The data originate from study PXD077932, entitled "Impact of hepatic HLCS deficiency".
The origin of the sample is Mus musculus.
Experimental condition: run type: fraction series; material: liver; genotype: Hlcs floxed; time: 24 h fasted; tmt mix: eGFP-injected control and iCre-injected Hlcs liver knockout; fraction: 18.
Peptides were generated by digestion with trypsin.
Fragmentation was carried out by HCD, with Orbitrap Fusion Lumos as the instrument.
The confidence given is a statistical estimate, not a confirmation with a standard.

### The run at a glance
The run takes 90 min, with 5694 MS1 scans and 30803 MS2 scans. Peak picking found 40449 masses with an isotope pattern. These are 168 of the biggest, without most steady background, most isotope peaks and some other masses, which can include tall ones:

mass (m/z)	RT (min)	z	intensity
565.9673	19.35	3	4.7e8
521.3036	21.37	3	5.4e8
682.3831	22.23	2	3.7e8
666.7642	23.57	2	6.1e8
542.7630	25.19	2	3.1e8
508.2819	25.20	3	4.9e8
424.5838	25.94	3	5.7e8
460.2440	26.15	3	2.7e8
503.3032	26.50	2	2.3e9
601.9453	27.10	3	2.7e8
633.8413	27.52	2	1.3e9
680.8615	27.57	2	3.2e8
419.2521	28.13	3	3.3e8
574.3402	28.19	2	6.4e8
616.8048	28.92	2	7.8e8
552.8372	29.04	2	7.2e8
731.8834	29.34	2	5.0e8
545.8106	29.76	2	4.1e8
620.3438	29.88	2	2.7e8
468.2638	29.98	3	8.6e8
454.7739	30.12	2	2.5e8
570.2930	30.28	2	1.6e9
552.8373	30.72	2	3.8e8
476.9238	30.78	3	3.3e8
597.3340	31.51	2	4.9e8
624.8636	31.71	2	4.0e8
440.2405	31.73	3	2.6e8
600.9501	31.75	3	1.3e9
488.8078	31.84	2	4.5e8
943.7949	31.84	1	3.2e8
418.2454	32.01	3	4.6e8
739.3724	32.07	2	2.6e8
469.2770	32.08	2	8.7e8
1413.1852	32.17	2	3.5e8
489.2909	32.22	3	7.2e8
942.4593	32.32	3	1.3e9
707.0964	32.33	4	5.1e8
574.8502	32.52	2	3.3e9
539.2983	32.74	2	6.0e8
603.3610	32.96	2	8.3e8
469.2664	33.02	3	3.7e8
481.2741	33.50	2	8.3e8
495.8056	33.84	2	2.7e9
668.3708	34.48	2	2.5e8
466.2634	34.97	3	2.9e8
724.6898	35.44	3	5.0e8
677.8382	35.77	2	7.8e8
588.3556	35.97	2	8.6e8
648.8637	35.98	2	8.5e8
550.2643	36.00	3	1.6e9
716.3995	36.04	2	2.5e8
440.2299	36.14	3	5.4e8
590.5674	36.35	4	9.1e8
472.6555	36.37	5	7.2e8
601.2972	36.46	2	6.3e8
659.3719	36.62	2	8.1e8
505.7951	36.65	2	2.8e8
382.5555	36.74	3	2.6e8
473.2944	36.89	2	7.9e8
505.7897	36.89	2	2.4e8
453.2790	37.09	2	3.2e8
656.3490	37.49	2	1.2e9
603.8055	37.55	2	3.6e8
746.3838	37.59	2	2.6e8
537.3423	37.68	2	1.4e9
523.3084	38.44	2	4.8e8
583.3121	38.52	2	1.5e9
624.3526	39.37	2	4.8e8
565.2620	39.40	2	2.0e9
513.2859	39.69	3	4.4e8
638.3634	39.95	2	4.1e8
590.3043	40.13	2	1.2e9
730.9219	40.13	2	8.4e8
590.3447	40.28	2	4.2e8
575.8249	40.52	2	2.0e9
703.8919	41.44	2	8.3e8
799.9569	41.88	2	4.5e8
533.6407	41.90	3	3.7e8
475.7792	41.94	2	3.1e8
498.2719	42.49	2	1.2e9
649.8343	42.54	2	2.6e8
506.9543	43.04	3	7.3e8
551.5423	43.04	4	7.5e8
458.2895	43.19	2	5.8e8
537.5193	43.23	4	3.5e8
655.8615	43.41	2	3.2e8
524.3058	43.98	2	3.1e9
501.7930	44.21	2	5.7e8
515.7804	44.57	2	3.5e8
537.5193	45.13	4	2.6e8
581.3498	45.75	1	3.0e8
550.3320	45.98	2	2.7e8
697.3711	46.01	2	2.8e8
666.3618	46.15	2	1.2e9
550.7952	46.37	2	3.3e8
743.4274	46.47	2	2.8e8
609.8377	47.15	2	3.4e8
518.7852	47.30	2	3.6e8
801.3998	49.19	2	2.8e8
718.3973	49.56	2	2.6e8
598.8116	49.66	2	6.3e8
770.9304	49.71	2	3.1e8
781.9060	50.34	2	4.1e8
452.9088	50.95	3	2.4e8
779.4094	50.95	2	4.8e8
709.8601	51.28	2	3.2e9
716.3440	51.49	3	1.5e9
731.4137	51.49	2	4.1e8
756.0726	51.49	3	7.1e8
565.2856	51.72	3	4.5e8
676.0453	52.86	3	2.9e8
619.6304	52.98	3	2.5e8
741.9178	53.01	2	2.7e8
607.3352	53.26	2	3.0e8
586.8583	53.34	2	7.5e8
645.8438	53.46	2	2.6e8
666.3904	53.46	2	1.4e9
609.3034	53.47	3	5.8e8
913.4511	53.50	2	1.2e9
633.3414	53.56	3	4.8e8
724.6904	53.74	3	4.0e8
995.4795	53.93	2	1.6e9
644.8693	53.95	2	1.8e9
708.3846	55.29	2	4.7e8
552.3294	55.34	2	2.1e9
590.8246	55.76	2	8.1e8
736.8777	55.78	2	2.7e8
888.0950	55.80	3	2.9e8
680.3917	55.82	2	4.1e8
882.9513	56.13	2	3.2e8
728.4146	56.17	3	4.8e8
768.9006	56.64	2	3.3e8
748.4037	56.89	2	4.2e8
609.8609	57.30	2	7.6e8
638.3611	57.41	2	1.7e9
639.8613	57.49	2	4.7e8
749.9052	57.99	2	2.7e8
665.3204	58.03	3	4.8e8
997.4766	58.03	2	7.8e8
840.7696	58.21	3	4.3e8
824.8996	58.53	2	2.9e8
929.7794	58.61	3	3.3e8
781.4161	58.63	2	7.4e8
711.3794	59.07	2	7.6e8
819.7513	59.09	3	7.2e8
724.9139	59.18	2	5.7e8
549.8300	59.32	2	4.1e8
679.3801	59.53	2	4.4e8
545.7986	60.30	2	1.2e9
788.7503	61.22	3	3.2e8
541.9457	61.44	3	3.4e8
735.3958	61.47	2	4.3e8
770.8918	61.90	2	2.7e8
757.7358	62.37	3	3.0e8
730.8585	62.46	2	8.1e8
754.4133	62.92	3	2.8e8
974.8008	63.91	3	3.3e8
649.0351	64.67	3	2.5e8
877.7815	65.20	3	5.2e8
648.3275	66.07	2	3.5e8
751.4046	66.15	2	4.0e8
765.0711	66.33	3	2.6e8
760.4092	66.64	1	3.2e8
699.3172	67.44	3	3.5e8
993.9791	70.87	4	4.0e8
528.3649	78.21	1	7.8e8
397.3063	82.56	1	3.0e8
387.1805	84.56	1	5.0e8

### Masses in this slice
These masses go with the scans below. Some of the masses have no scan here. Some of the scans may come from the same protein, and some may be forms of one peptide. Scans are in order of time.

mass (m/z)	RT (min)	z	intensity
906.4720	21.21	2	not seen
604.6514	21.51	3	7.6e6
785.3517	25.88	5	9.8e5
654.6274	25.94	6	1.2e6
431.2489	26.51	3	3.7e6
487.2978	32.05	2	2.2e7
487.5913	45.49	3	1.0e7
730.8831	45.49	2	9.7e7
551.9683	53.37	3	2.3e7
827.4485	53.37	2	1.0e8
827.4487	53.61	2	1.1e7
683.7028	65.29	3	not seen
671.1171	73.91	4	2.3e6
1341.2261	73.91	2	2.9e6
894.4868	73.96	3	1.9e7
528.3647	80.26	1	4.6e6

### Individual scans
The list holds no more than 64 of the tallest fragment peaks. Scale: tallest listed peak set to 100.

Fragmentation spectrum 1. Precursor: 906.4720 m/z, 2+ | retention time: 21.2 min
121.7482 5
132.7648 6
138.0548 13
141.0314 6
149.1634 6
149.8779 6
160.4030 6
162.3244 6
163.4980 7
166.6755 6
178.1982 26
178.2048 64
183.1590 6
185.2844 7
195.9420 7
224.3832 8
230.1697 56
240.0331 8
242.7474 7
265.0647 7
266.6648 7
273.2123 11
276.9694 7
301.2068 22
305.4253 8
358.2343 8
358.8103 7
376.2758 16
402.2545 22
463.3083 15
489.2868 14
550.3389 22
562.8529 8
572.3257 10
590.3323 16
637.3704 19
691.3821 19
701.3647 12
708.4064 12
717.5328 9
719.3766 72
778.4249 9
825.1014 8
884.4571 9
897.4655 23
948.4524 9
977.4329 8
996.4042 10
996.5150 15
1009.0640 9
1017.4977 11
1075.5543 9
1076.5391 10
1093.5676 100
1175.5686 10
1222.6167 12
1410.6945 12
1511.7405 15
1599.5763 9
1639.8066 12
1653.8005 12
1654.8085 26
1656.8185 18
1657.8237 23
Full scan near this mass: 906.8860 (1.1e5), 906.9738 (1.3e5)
Proposed sequence: [+229.1629]-ATSTEPSNSASSSK[+229.1629]
How sure: firm, 99%
Protein: UBX domain-containing protein 4 (Ubxn4, Q8VCH8)
Matched peaks:
230.1697 → cleaved tag
273.2123 → a_1
301.2068 → b_1
376.2758 → y_1
402.2545 → b_2
463.3083 → y_2
489.2868 → b_3
550.3389 → y_3
572.3257 → b_4-H2O
590.3323 → b_4
637.3704 → y_4
691.3821 → y_5-NH3
701.3647 → b_5-H2O
708.4064 → y_5
719.3766 → b_5
897.4655 → p-H2O++
996.5150 → y_8
1017.4977 → b_8
1075.5543 → y_9-H2O
1076.5391 → y_9-NH3
1093.5676 → y_9
1175.5686 → b_10
1222.6167 → y_10
1410.6945 → y_12
1511.7405 → y_13

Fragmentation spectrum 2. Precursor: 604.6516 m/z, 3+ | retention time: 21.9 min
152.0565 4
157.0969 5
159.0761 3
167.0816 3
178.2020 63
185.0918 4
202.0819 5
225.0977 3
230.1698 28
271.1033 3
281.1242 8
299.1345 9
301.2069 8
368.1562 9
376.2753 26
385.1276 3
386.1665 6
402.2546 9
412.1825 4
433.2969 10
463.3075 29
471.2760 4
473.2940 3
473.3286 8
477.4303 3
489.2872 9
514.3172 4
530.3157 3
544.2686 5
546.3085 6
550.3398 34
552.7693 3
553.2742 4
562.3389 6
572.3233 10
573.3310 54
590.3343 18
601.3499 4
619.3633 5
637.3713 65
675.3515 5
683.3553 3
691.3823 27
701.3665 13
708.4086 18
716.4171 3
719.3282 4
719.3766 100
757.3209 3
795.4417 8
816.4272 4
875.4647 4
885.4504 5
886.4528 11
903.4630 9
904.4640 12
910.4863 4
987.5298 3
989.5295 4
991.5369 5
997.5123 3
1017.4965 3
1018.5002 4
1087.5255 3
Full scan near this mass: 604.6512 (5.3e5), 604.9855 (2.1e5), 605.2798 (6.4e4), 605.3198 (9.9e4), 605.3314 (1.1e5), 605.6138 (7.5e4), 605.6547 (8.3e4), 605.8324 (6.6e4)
Same neutral mass as scan 1, in a different charge state. The peaks in common include that scan's b_4, b_5, b_8, y_1, y_2, y_3, y_4 and y_5.
Proposed sequence: [+229.1629]-ATSTEPSNSASSSK[+229.1629]
How sure: firm, 99%
Protein: UBX domain-containing protein 4 (Ubxn4, Q8VCH8)
Matched peaks:
157.0969 → int(PS-CO)
159.0761 → int(SA)
167.0816 → int(PS-H2O)
185.0918 → int(PS)
202.0819 → int(SN)
230.1698 → cleaved tag
281.1242 → int(PSN-H2O)
299.1345 → int(PSN)
301.2069 → b_1
376.2753 → y_1
386.1665 → int(PSNS)
402.2546 → b_2
463.3075 → y_2
471.2760 → b_3-H2O
489.2872 → b_3
550.3398 → y_3
562.3389 → a_4
572.3233 → b_4-H2O
590.3343 → b_4
619.3633 → y_4-H2O
637.3713 → y_4
691.3823 → y_5-NH3
701.3665 → b_5-H2O
708.4086 → y_5
719.3766 → b_5
795.4417 → y_6
816.4272 → b_6
875.4647 → a_7
885.4504 → b_7-H2O
903.4630 → b_7
1017.4965 → b_8

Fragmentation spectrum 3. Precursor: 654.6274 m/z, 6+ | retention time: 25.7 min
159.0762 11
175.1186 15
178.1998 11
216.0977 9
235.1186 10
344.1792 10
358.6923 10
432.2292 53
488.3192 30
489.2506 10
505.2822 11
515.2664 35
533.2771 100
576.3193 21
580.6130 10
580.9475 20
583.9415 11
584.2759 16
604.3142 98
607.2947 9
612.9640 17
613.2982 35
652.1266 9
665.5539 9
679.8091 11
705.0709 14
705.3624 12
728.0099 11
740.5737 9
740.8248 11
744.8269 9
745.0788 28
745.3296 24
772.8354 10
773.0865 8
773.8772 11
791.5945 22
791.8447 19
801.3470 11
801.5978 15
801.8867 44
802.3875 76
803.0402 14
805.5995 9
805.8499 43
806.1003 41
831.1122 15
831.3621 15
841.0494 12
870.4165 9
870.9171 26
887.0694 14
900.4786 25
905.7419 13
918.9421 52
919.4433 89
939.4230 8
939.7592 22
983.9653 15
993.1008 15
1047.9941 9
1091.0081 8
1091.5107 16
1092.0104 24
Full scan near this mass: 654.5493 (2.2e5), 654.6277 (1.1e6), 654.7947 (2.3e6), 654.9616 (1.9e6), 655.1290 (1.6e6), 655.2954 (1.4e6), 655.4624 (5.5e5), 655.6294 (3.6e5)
Proposed sequence: [+229.1629]-SDTATGGEC[+57.0215]TGHDSHSQEPHGC[+57.0215]SNQRPAEDLTVR
How sure: good, 90%
Protein: UBX domain-containing protein 4 (Ubxn4, Q8VCH8)
Matched peaks:
159.0762 → int(TG)
175.1186 → y_1
216.0977 → int(SQ)
235.1186 → int(PH)
432.2292 → b_2
488.3192 → y_4
505.2822 → a_3
515.2664 → b_3-H2O
533.2771 → b_3
576.3193 → a_4
580.6130 → y_15+++
580.9475 → y_15+++ M+1
604.3142 → b_4
612.9640 → y_16+++
613.2982 → y_16+++ M+1
705.3624 → b_5
801.8867 → y_14++
802.3875 → y_14++ M+1
870.4165 → y_15++
900.4786 → y_8
918.9421 → y_16++
919.4433 → y_16++ M+1
1091.0081 → y_19++
1091.5107 → y_19++ M+1
1092.0104 → y_19++ M+2

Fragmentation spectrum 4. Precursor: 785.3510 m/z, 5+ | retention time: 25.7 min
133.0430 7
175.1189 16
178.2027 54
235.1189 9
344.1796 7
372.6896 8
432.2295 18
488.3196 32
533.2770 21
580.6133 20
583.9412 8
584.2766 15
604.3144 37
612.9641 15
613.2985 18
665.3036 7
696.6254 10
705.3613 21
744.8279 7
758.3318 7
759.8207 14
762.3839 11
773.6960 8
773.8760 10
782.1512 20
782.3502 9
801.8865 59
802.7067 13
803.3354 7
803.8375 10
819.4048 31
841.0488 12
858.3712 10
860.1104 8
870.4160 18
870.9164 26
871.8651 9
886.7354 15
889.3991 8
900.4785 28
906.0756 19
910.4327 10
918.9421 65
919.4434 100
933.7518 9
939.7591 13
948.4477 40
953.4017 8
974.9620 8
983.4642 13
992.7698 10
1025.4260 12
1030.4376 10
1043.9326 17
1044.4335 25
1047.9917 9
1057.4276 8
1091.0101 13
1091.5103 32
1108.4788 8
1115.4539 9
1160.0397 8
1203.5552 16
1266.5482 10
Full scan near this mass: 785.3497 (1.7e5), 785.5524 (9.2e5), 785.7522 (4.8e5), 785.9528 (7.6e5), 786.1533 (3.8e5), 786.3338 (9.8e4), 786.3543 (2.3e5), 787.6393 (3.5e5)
The same neutral mass as scan 3, in a different charge state and at about the same time. Shared peaks include that scan's y_4, y_8, y_14++, y_15++, y_15+++, y_16++, y_16+++ and y_19++.
Proposed sequence: [+229.1629]-SDTATGGEC[+57.0215]TGHDSHSQEPHGC[+57.0215]SNQRPAEDLTVR
How sure: firm, 99%
Protein: UBX domain-containing protein 4 (Ubxn4, Q8VCH8)
Matched peaks:
133.0430 → C(cam) immonium
175.1189 → y_1
235.1189 → int(PH)
432.2295 → b_2
488.3196 → y_4
533.2770 → b_3
580.6133 → y_15+++
604.3144 → b_4
612.9641 → y_16+++
613.2985 → y_16+++ M+1
705.3613 → b_5
759.8207 → b_13++
762.3839 → b_6
801.8865 → y_14++
803.3354 → b_14++
803.8375 → b_14++ M+1
819.4048 → b_7
870.4160 → y_15++
870.9164 → y_15++ M+1
871.8651 → b_15++
900.4785 → y_8
910.4327 → y_16-NH3++
918.9421 → y_16++
919.4434 → y_16++ M+1
948.4477 → b_8
983.4642 → y_17++
1043.9326 → b_18++
1044.4335 → b_18++ M+1
1091.0101 → y_19++
1091.5103 → y_19++ M+1
1108.4788 → b_9
1266.5482 → b_11

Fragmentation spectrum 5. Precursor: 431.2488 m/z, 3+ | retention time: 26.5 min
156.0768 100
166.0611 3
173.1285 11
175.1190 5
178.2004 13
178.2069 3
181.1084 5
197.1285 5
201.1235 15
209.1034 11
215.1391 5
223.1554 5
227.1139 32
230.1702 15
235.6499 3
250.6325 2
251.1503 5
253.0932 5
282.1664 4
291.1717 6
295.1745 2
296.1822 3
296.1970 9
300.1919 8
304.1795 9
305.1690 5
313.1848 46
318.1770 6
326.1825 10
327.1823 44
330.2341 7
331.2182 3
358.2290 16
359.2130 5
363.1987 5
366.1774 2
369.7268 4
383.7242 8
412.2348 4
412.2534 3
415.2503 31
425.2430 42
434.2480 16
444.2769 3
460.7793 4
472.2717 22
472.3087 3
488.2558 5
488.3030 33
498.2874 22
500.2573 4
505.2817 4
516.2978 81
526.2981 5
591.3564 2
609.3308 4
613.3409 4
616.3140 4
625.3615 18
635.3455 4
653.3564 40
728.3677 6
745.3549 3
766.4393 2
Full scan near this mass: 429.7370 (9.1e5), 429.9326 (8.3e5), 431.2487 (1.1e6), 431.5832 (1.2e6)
Proposed sequence: [+229.1629]-QGTHITVVAH
How sure: firm, 99%
Protein: Pyruvate dehydrogenase E1 component subunit beta, mitochondrial (Pdhb, Q9D051)
Matched peaks:
156.0768 → y_1
173.1285 → int(TV-CO)
197.1285 → int(IT-H2O)
201.1235 → int(TV)
209.1034 → y_2-H2O
215.1391 → int(IT)
223.1554 → int(HI-CO)
227.1139 → y_2
230.1702 → cleaved tag
251.1503 → int(HI)
300.1919 → int(TVV)
318.1770 → b_4-H2O++
326.1825 → y_3
327.1823 → b_4++
330.2341 → a_1
358.2290 → b_1
383.7242 → b_5++
415.2503 → b_2
434.2480 → b_6++
488.3030 → a_3
498.2874 → b_3-H2O
516.2978 → b_3
526.2981 → y_5
625.3615 → a_4
635.3455 → b_4-H2O
653.3564 → b_4
766.4393 → b_5

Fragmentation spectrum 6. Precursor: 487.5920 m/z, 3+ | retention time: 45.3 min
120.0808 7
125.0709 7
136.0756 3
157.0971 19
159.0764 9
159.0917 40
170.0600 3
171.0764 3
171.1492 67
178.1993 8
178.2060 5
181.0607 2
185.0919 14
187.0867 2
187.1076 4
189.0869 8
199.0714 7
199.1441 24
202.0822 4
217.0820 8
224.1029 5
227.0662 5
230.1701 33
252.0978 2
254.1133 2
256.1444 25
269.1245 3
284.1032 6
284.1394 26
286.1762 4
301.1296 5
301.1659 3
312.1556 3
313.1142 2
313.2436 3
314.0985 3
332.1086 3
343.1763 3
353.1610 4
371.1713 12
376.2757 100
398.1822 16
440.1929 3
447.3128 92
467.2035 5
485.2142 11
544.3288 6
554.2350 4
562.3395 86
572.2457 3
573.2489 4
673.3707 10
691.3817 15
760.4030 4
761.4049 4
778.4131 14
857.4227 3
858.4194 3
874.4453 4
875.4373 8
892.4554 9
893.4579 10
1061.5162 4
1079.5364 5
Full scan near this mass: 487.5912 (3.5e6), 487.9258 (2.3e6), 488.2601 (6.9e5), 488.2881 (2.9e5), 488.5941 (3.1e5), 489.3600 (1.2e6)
Proposed sequence: VVSPWNSEDAK[+229.1629]
How sure: firm, 99%
Protein: Pyruvate dehydrogenase E1 component subunit beta, mitochondrial (Pdhb, Q9D051)
Matched peaks:
157.0971 → int(SP-CO)
159.0917 → W immonium
171.1492 → a_2
185.0919 → int(SP)
187.1076 → int(VS)
189.0869 → int(SE-CO)
199.0714 → int(SE-H2O)
199.1441 → b_2
202.0822 → int(NS)
217.0820 → int(SE)
230.1701 → cleaved tag
256.1444 → int(PW-CO)
284.1394 → int(PW)
286.1762 → b_3
301.1296 → int(WN)
314.0985 → int(SED-H2O)
332.1086 → int(SED)
353.1610 → int(SPW-H2O)
371.1713 → int(SPW)
376.2757 → y_1
398.1822 → int(PWN)
447.3128 → y_2
485.2142 → int(SPWN)
544.3288 → y_3-H2O
562.3395 → y_3
673.3707 → y_4-H2O
691.3817 → y_4
760.4030 → y_5-H2O
778.4131 → y_5
874.4453 → y_6-H2O
875.4373 → y_6-NH3
892.4554 → y_6
1061.5162 → y_7-NH3

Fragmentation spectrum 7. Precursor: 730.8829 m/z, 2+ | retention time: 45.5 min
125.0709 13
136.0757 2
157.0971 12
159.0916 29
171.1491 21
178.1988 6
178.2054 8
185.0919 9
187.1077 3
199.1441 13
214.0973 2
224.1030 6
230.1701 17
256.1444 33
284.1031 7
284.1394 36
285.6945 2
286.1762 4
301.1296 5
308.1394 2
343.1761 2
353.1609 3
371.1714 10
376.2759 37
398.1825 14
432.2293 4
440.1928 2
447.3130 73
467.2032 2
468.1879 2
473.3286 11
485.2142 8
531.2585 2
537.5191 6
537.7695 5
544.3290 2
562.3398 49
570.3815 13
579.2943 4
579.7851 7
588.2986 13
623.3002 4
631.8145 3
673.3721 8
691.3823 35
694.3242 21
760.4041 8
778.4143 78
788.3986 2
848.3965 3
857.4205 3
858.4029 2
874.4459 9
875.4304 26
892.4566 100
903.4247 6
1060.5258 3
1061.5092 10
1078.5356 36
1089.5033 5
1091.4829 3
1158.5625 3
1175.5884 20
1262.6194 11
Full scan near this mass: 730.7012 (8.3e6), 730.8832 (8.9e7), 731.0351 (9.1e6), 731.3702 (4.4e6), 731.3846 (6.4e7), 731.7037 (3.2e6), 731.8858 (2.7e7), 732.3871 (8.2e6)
The same neutral mass as scan 6, in a different charge state and at about the same time. Shared peaks include that scan's b_2, b_3, y_1, y_2, y_3, y_4, y_5 and y_6.
Proposed sequence: VVSPWNSEDAK[+229.1629]
How sure: firm, 99%
Protein: Pyruvate dehydrogenase E1 component subunit beta, mitochondrial (Pdhb, Q9D051)
Matched peaks:
157.0971 → int(SP-CO)
159.0916 → W immonium
171.1491 → a_2
185.0919 → int(SP)
187.1077 → int(VS)
199.1441 → b_2
230.1701 → cleaved tag
256.1444 → int(PW-CO)
284.1394 → int(PW)
286.1762 → b_3
301.1296 → int(WN)
353.1609 → int(SPW-H2O)
371.1714 → int(SPW)
376.2759 → y_1
398.1825 → int(PWN)
447.3130 → y_2
485.2142 → int(SPWN)
531.2585 → y_7-NH3++
544.3290 → y_3-H2O
562.3398 → y_3
579.2943 → y_8-H2O++
579.7851 → y_8-NH3++
588.2986 → y_8++
623.3002 → y_9-NH3++
631.8145 → y_9++
673.3721 → y_4-H2O
691.3823 → y_4
760.4041 → y_5-H2O
778.4143 → y_5
874.4459 → y_6-H2O
875.4304 → y_6-NH3
892.4566 → y_6
1060.5258 → y_7-H2O
1061.5092 → y_7-NH3
1078.5356 → y_7
1158.5625 → y_8-NH3
1175.5884 → y_8
1262.6194 → y_9

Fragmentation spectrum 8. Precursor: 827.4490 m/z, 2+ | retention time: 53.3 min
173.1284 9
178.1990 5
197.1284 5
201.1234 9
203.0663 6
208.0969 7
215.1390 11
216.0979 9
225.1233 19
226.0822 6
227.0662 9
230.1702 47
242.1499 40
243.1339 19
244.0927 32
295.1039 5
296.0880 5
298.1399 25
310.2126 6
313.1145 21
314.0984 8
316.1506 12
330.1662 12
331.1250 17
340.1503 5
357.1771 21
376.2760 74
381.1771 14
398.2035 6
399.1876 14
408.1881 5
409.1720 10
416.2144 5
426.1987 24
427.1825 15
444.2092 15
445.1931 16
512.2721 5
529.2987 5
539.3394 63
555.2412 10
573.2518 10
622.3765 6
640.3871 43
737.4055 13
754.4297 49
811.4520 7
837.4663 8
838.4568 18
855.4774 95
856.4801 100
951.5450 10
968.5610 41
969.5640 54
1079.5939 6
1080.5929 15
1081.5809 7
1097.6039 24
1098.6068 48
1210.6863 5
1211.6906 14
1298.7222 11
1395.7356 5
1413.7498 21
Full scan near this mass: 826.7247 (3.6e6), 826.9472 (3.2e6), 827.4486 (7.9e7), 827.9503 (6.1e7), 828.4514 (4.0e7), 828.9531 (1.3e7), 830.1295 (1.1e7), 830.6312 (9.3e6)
Proposed sequence: IQDSLEITNTYK[+229.1629]
How sure: firm, 99%
Protein: Long-chain fatty acid transport protein 5 (Slc27a5, Q4LDG0)
Matched peaks:
173.1284 → int(SL-CO)
197.1284 → int(IT-H2O)
201.1234 → int(SL)
203.0663 → int(DS)
215.1390 → int(IT)
216.0979 → int(TN)
225.1233 → b_2-NH3
230.1702 → cleaved tag
242.1499 → b_2
243.1339 → int(LE)
244.0927 → int(QD)
298.1399 → int(DSL-H2O)
313.1145 → int(QDS-H2O)
316.1506 → int(DSL)
330.1662 → int(SLE)
331.1250 → int(QDS)
340.1503 → b_3-NH3
357.1771 → b_3
376.2760 → y_1
416.2144 → a_4
426.1987 → b_4-H2O
427.1825 → b_4-NH3
444.2092 → b_4
445.1931 → int(DSLE)
539.3394 → y_2
622.3765 → y_3-H2O
640.3871 → y_3
737.4055 → y_4-NH3
754.4297 → y_4
837.4663 → y_5-H2O
838.4568 → y_5-NH3
855.4774 → y_5
856.4801 → y_5 M+1
968.5610 → y_6
1079.5939 → y_7-H2O
1097.6039 → y_7
1210.6863 → y_8

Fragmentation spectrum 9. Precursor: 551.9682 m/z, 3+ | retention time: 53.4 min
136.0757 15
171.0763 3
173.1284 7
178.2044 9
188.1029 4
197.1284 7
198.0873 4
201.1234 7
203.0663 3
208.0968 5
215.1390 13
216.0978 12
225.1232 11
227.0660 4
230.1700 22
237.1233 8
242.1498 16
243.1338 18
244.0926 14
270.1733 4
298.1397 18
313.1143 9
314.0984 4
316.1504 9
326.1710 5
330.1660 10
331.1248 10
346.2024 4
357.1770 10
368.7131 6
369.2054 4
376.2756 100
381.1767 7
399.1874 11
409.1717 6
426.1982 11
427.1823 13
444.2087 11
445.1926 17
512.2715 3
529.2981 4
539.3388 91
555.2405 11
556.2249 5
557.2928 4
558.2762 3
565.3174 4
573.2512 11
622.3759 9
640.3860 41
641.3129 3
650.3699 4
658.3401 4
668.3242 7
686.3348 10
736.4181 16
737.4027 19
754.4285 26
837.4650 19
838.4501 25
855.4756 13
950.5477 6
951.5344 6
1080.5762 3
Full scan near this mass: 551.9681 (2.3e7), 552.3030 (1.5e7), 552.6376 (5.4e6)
The same neutral mass as scan 8, at another charge and at about the same time. The peaks in common include scan 8's b_2, b_3, b_4, y_1, y_2, y_3, y_4 and y_5.
Proposed sequence: IQDSLEITNTYK[+229.1629]
How sure: firm, 99%
Protein: Long-chain fatty acid transport protein 5 (Slc27a5, Q4LDG0)
Matched peaks:
136.0757 → Y immonium
173.1284 → int(SL-CO)
188.1029 → int(TN-CO)
197.1284 → int(IT-H2O)
198.0873 → int(TN-H2O)
201.1234 → int(SL)
203.0663 → int(DS)
215.1390 → int(IT)
216.0978 → int(TN)
225.1232 → b_2-NH3
230.1700 → cleaved tag
242.1498 → b_2
243.1338 → int(LE)
244.0926 → int(QD)
270.1733 → y_2++
298.1397 → int(DSL-H2O)
313.1143 → int(QDS-H2O)
316.1504 → int(DSL)
330.1660 → int(SLE)
331.1248 → int(QDS)
357.1770 → b_3
368.7131 → y_4-H2O++
369.2054 → y_4-NH3++
376.2756 → y_1
426.1982 → b_4-H2O
427.1823 → b_4-NH3
444.2087 → b_4
445.1926 → int(DSLE)
529.2981 → a_5
539.3388 → y_2
557.2928 → b_5
622.3759 → y_3-H2O
640.3860 → y_3
658.3401 → a_6
668.3242 → b_6-H2O
686.3348 → b_6
736.4181 → y_4-H2O
737.4027 → y_4-NH3
754.4285 → y_4
837.4650 → y_5-H2O
838.4501 → y_5-NH3
855.4756 → y_5
950.5477 → y_6-H2O
951.5344 → y_6-NH3
1080.5762 → y_7-NH3

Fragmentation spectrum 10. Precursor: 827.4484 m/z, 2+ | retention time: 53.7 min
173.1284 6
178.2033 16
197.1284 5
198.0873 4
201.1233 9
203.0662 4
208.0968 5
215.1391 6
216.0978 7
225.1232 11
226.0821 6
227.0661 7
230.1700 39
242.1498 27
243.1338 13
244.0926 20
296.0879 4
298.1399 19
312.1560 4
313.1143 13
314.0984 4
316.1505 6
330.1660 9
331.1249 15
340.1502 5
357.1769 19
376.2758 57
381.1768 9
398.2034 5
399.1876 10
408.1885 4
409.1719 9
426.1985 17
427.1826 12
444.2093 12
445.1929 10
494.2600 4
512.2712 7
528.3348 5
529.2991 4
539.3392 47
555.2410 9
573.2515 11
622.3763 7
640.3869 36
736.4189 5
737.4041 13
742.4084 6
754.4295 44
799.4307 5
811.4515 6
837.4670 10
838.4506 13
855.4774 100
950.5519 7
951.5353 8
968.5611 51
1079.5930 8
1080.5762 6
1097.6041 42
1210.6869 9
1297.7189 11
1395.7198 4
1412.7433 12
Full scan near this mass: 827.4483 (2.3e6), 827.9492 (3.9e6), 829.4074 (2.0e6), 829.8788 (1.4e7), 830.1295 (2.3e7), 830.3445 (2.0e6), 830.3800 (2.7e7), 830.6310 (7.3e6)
Same neutral mass as scan 9, in a different charge state and at about the same time. Recurring here: scan 9's b_2, b_3, b_4, y_1, y_2, y_3, y_4 and y_5.
Proposed sequence: IQDSLEITNTYK[+229.1629]
How sure: firm, 99%
Protein: Long-chain fatty acid transport protein 5 (Slc27a5, Q4LDG0)
Matched peaks:
173.1284 → int(SL-CO)
197.1284 → int(IT-H2O)
198.0873 → int(TN-H2O)
201.1233 → int(SL)
203.0662 → int(DS)
215.1391 → int(IT)
216.0978 → int(TN)
225.1232 → b_2-NH3
230.1700 → cleaved tag
242.1498 → b_2
243.1338 → int(LE)
244.0926 → int(QD)
298.1399 → int(DSL-H2O)
312.1560 → int(SLE-H2O)
313.1143 → int(QDS-H2O)
316.1505 → int(DSL)
330.1660 → int(SLE)
331.1249 → int(QDS)
340.1502 → b_3-NH3
357.1769 → b_3
376.2758 → y_1
426.1985 → b_4-H2O
427.1826 → b_4-NH3
444.2093 → b_4
445.1929 → int(DSLE)
539.3392 → y_2
622.3763 → y_3-H2O
640.3869 → y_3
736.4189 → y_4-H2O
737.4041 → y_4-NH3
754.4295 → y_4
837.4670 → y_5-H2O
838.4506 → y_5-NH3
855.4774 → y_5
950.5519 → y_6-H2O
951.5353 → y_6-NH3
968.5611 → y_6
1079.5930 → y_7-H2O
1080.5762 → y_7-NH3
1097.6041 → y_7
1210.6869 → y_8
1297.7189 → y_9
1395.7198 → y_10-NH3
1412.7433 → y_10

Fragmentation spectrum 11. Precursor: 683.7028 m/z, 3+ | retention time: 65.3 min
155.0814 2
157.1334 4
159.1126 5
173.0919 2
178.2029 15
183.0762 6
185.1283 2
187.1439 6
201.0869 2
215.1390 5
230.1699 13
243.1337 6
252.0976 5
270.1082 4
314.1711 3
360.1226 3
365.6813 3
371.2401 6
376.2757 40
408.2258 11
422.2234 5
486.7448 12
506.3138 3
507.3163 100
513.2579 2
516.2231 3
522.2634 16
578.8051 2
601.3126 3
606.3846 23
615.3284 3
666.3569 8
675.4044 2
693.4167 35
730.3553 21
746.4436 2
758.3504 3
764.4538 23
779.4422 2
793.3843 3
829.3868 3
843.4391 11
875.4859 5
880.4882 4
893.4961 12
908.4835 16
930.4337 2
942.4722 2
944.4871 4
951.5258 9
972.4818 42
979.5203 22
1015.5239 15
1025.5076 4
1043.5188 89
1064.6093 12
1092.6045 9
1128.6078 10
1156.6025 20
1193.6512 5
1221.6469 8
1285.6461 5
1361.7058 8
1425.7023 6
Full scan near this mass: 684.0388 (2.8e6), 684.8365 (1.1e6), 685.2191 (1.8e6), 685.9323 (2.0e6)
Proposed sequence: TIRPM[+15.9949]DIEAIEASVMK[+229.1629]
How sure: firm, 98%
Protein: Pyruvate dehydrogenase E1 component subunit beta, mitochondrial (Pdhb, Q9D051)
Matched peaks:
157.1334 → int(AI-CO)
173.0919 → int(EA-CO)
183.0762 → int(EA-H2O)
185.1283 → int(AI)
187.1439 → a_2
201.0869 → int(EA)
215.1390 → b_2
230.1699 → cleaved tag
243.1337 → int(IE)
314.1711 → int(IEA)
360.1226 → int(PM[+15.9949]D)
365.6813 → b_6++
371.2401 → b_3
376.2757 → y_1
422.2234 → b_7++
486.7448 → b_8++
507.3163 → y_2
513.2579 → b_9-H2O++
516.2231 → int(RPM[+15.9949]D)
522.2634 → b_9++
578.8051 → b_10++
606.3846 → y_3
615.3284 → b_5
666.3569 → b_6-CH4SO
675.4044 → y_4-H2O
693.4167 → y_4
730.3553 → b_6
746.4436 → y_5-H2O
764.4538 → y_5
779.4422 → b_7-CH4SO
843.4391 → b_7
875.4859 → y_6-H2O
893.4961 → y_6
908.4835 → b_8-CH4SO
944.4871 → a_8
972.4818 → b_8
979.5203 → b_9-CH4SO
1015.5239 → a_9
1025.5076 → b_9-H2O
1043.5188 → b_9
1092.6045 → b_10-CH4SO
1128.6078 → a_10
1156.6025 → b_10
1221.6469 → b_11-CH4SO
1285.6461 → b_11
1425.7023 → b_13-H2O

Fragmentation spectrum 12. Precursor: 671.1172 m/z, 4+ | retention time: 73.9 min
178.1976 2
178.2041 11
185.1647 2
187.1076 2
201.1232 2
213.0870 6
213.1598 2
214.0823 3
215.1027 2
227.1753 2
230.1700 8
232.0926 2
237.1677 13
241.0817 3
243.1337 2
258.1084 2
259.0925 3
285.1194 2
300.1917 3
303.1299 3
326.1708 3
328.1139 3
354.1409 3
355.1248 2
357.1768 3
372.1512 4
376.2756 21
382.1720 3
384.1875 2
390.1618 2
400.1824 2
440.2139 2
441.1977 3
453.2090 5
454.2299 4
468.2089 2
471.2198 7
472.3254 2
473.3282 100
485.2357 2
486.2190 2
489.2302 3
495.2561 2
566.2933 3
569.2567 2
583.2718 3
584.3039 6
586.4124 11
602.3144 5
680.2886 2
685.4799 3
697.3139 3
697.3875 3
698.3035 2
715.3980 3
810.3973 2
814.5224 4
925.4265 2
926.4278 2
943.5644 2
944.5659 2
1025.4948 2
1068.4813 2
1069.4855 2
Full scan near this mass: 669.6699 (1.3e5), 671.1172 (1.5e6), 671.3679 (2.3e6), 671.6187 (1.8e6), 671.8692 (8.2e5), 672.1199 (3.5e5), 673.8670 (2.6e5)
Proposed sequence: SSGASVLIVDPDLQENLEEVLPK[+229.1629]
How sure: firm, 99%
Protein: Long-chain fatty acid transport protein 5 (Slc27a5, Q4LDG0)
Matched peaks:
185.1647 → int(VL-CO)
187.1076 → int(SV)
213.0870 → int(DP)
213.1598 → int(VL)
214.0823 → b_3-H2O
215.1027 → int(VD)
227.1753 → int(LI)
230.1700 → cleaved tag
232.0926 → b_3
237.1677 → y_2++
241.0817 → int(EE-H2O)
243.1337 → int(LE)
258.1084 → int(QE)
259.0925 → int(EE)
285.1194 → b_4-H2O
300.1917 → int(SVL)
303.1299 → b_4
326.1708 → int(PDL)
328.1139 → int(DPD)
357.1768 → int(DLQ)
372.1512 → b_5-H2O
376.2756 → y_1
390.1618 → b_5
441.1977 → int(DPDL)
454.2299 → int(PDLQ)
471.2198 → b_6-H2O
473.3282 → y_2
485.2357 → int(LQEN)
486.2190 → int(DLQE)
489.2302 → b_6
583.2718 → int(PDLQE)
584.3039 → b_7-H2O
586.4124 → y_3
602.3144 → b_7
685.4799 → y_4
697.3139 → int(PDLQEN)
697.3875 → b_8-H2O
715.3980 → b_8
814.5224 → y_5
943.5644 → y_6
944.5659 → y_6 M+1

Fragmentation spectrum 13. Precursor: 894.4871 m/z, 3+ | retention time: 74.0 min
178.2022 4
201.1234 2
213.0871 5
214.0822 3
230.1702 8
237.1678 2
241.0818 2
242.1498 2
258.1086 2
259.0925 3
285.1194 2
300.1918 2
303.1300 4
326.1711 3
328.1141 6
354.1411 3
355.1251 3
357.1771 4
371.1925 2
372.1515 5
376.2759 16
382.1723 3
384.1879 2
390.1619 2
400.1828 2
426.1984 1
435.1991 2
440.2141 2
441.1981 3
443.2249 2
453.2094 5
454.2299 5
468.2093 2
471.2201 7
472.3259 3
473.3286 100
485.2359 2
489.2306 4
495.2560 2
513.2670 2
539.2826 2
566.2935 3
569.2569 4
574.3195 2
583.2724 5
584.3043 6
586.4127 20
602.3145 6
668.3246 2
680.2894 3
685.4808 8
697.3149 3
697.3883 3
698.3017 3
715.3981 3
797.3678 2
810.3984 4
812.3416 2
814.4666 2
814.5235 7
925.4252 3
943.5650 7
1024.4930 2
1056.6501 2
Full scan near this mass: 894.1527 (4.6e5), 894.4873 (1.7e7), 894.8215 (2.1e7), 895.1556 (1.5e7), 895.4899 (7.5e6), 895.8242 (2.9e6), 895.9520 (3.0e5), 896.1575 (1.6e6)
The same neutral mass as scan 12, in a different charge state and at about the same time. Recurring here: that scan's b_8, y_1, y_2, y_2++, y_3, y_4, y_5 and y_6.
Proposed sequence: SSGASVLIVDPDLQENLEEVLPK[+229.1629]
How sure: firm, 99%
Protein: Long-chain fatty acid transport protein 5 (Slc27a5, Q4LDG0)
Matched peaks:
213.0871 → int(DP)
214.0822 → b_3-H2O
230.1702 → cleaved tag
237.1678 → y_2++
241.0818 → int(EE-H2O)
242.1498 → int(LQ)
258.1086 → int(QE)
259.0925 → int(EE)
285.1194 → b_4-H2O
300.1918 → int(SVL)
303.1300 → b_4
326.1711 → int(PDL)
328.1141 → int(DPD)
357.1771 → int(DLQ)
371.1925 → int(LQE)
372.1515 → b_5-H2O
376.2759 → y_1
390.1619 → b_5
441.1981 → int(DPDL)
454.2299 → int(PDLQ)
471.2201 → b_6-H2O
473.3286 → y_2
485.2359 → int(LQEN)
489.2306 → b_6
574.3195 → a_7
583.2724 → int(PDLQE)
584.3043 → b_7-H2O
586.4127 → y_3
602.3145 → b_7
685.4808 → y_4
697.3149 → int(PDLQEN)
697.3883 → b_8-H2O
715.3981 → b_8
814.4666 → b_9
814.5235 → y_5
943.5650 → y_6
1056.6501 → y_7

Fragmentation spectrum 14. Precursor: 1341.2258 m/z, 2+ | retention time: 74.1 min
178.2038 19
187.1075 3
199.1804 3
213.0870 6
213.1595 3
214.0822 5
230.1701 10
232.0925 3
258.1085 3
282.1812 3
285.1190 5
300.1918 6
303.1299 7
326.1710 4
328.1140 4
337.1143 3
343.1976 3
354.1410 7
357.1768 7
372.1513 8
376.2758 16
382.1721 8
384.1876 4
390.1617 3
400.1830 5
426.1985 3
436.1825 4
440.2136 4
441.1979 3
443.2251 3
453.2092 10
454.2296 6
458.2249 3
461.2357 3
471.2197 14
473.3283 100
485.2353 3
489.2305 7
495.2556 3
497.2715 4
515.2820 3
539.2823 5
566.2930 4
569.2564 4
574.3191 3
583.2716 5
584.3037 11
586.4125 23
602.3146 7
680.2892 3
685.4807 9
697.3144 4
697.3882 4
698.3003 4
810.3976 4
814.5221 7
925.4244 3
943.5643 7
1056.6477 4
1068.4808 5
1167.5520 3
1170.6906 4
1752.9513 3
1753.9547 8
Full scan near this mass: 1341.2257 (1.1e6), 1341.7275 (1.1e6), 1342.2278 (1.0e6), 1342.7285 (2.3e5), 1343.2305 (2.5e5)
The same neutral mass as scan 13, in a different charge state and at about the same time. The peaks in common include scan 13's b_7, y_1, y_2, y_3, y_4, y_5, y_6 and y_7.
Proposed sequence: SSGASVLIVDPDLQENLEEVLPK[+229.1629]
How sure: firm, 99%
Protein: Long-chain fatty acid transport protein 5 (Slc27a5, Q4LDG0)
Matched peaks:
187.1075 → int(SV)
213.0870 → int(DP)
213.1595 → int(VL)
214.0822 → b_3-H2O
230.1701 → cleaved tag
232.0925 → b_3
258.1085 → int(QE)
282.1812 → int(SVL-H2O)
285.1190 → b_4-H2O
300.1918 → int(SVL)
303.1299 → b_4
326.1710 → int(PDL)
328.1140 → int(DPD)
357.1768 → int(DLQ)
372.1513 → b_5-H2O
376.2758 → y_1
390.1617 → b_5
441.1979 → int(DPDL)
454.2296 → int(PDLQ)
461.2357 → a_6
471.2197 → b_6-H2O
473.3283 → y_2
485.2353 → int(LQEN)
489.2305 → b_6
574.3191 → a_7
583.2716 → int(PDLQE)
584.3037 → b_7-H2O
586.4125 → y_3
602.3146 → b_7
685.4807 → y_4
697.3144 → int(PDLQEN)
697.3882 → b_8-H2O
814.5221 → y_5
943.5643 → y_6
1056.6477 → y_7
1170.6906 → y_8
1752.9513 → y_13

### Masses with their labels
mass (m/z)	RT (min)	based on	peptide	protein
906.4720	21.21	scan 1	[+229.1629]-ATSTEPSNSASSSK[+229.1629]	Ubxn4
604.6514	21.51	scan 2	[+229.1629]-ATSTEPSNSASSSK[+229.1629]	Ubxn4
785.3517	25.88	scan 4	[+229.1629]-SDTATGGEC[+57.0215]TGHDSHSQEPHGC[+57.0215]SNQRPAEDLTVR	Ubxn4
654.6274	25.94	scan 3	[+229.1629]-SDTATGGEC[+57.0215]TGHDSHSQEPHGC[+57.0215]SNQRPAEDLTVR	Ubxn4
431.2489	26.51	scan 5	[+229.1629]-QGTHITVVAH	Pdhb
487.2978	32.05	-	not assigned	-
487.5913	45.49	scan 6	VVSPWNSEDAK[+229.1629]	Pdhb
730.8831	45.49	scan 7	VVSPWNSEDAK[+229.1629]	Pdhb
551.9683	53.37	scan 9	IQDSLEITNTYK[+229.1629]	Slc27a5
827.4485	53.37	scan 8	IQDSLEITNTYK[+229.1629]	Slc27a5
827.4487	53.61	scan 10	IQDSLEITNTYK[+229.1629]	Slc27a5
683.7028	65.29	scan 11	TIRPM[+15.9949]DIEAIEASVMK[+229.1629]	Pdhb
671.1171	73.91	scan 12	SSGASVLIVDPDLQENLEEVLPK[+229.1629]	Slc27a5
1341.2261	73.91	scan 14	SSGASVLIVDPDLQENLEEVLPK[+229.1629]	Slc27a5
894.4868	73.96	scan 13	SSGASVLIVDPDLQENLEEVLPK[+229.1629]	Slc27a5
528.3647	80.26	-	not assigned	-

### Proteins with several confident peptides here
- Scans 1, 2, 3 and 4: 2 peptides of UBX domain-containing protein 4 (Ubxn4, Q8VCH8). These scans cover residues 164-197 and 444-457 of its 506 residues.
- Scans 5, 6, 7 and 11: 3 peptides of Pyruvate dehydrogenase E1 component subunit beta, mitochondrial (Pdhb, Q9D051). These scans cover residues 174-184, 233-242 and 270-285 of its 359 residues.
- Scans 8, 9, 10, 12, 13 and 14: 2 peptides of Long-chain fatty acid transport protein 5 (Slc27a5, Q4LDG0). These scans cover residues 218-240 and 630-641 of its 689 residues.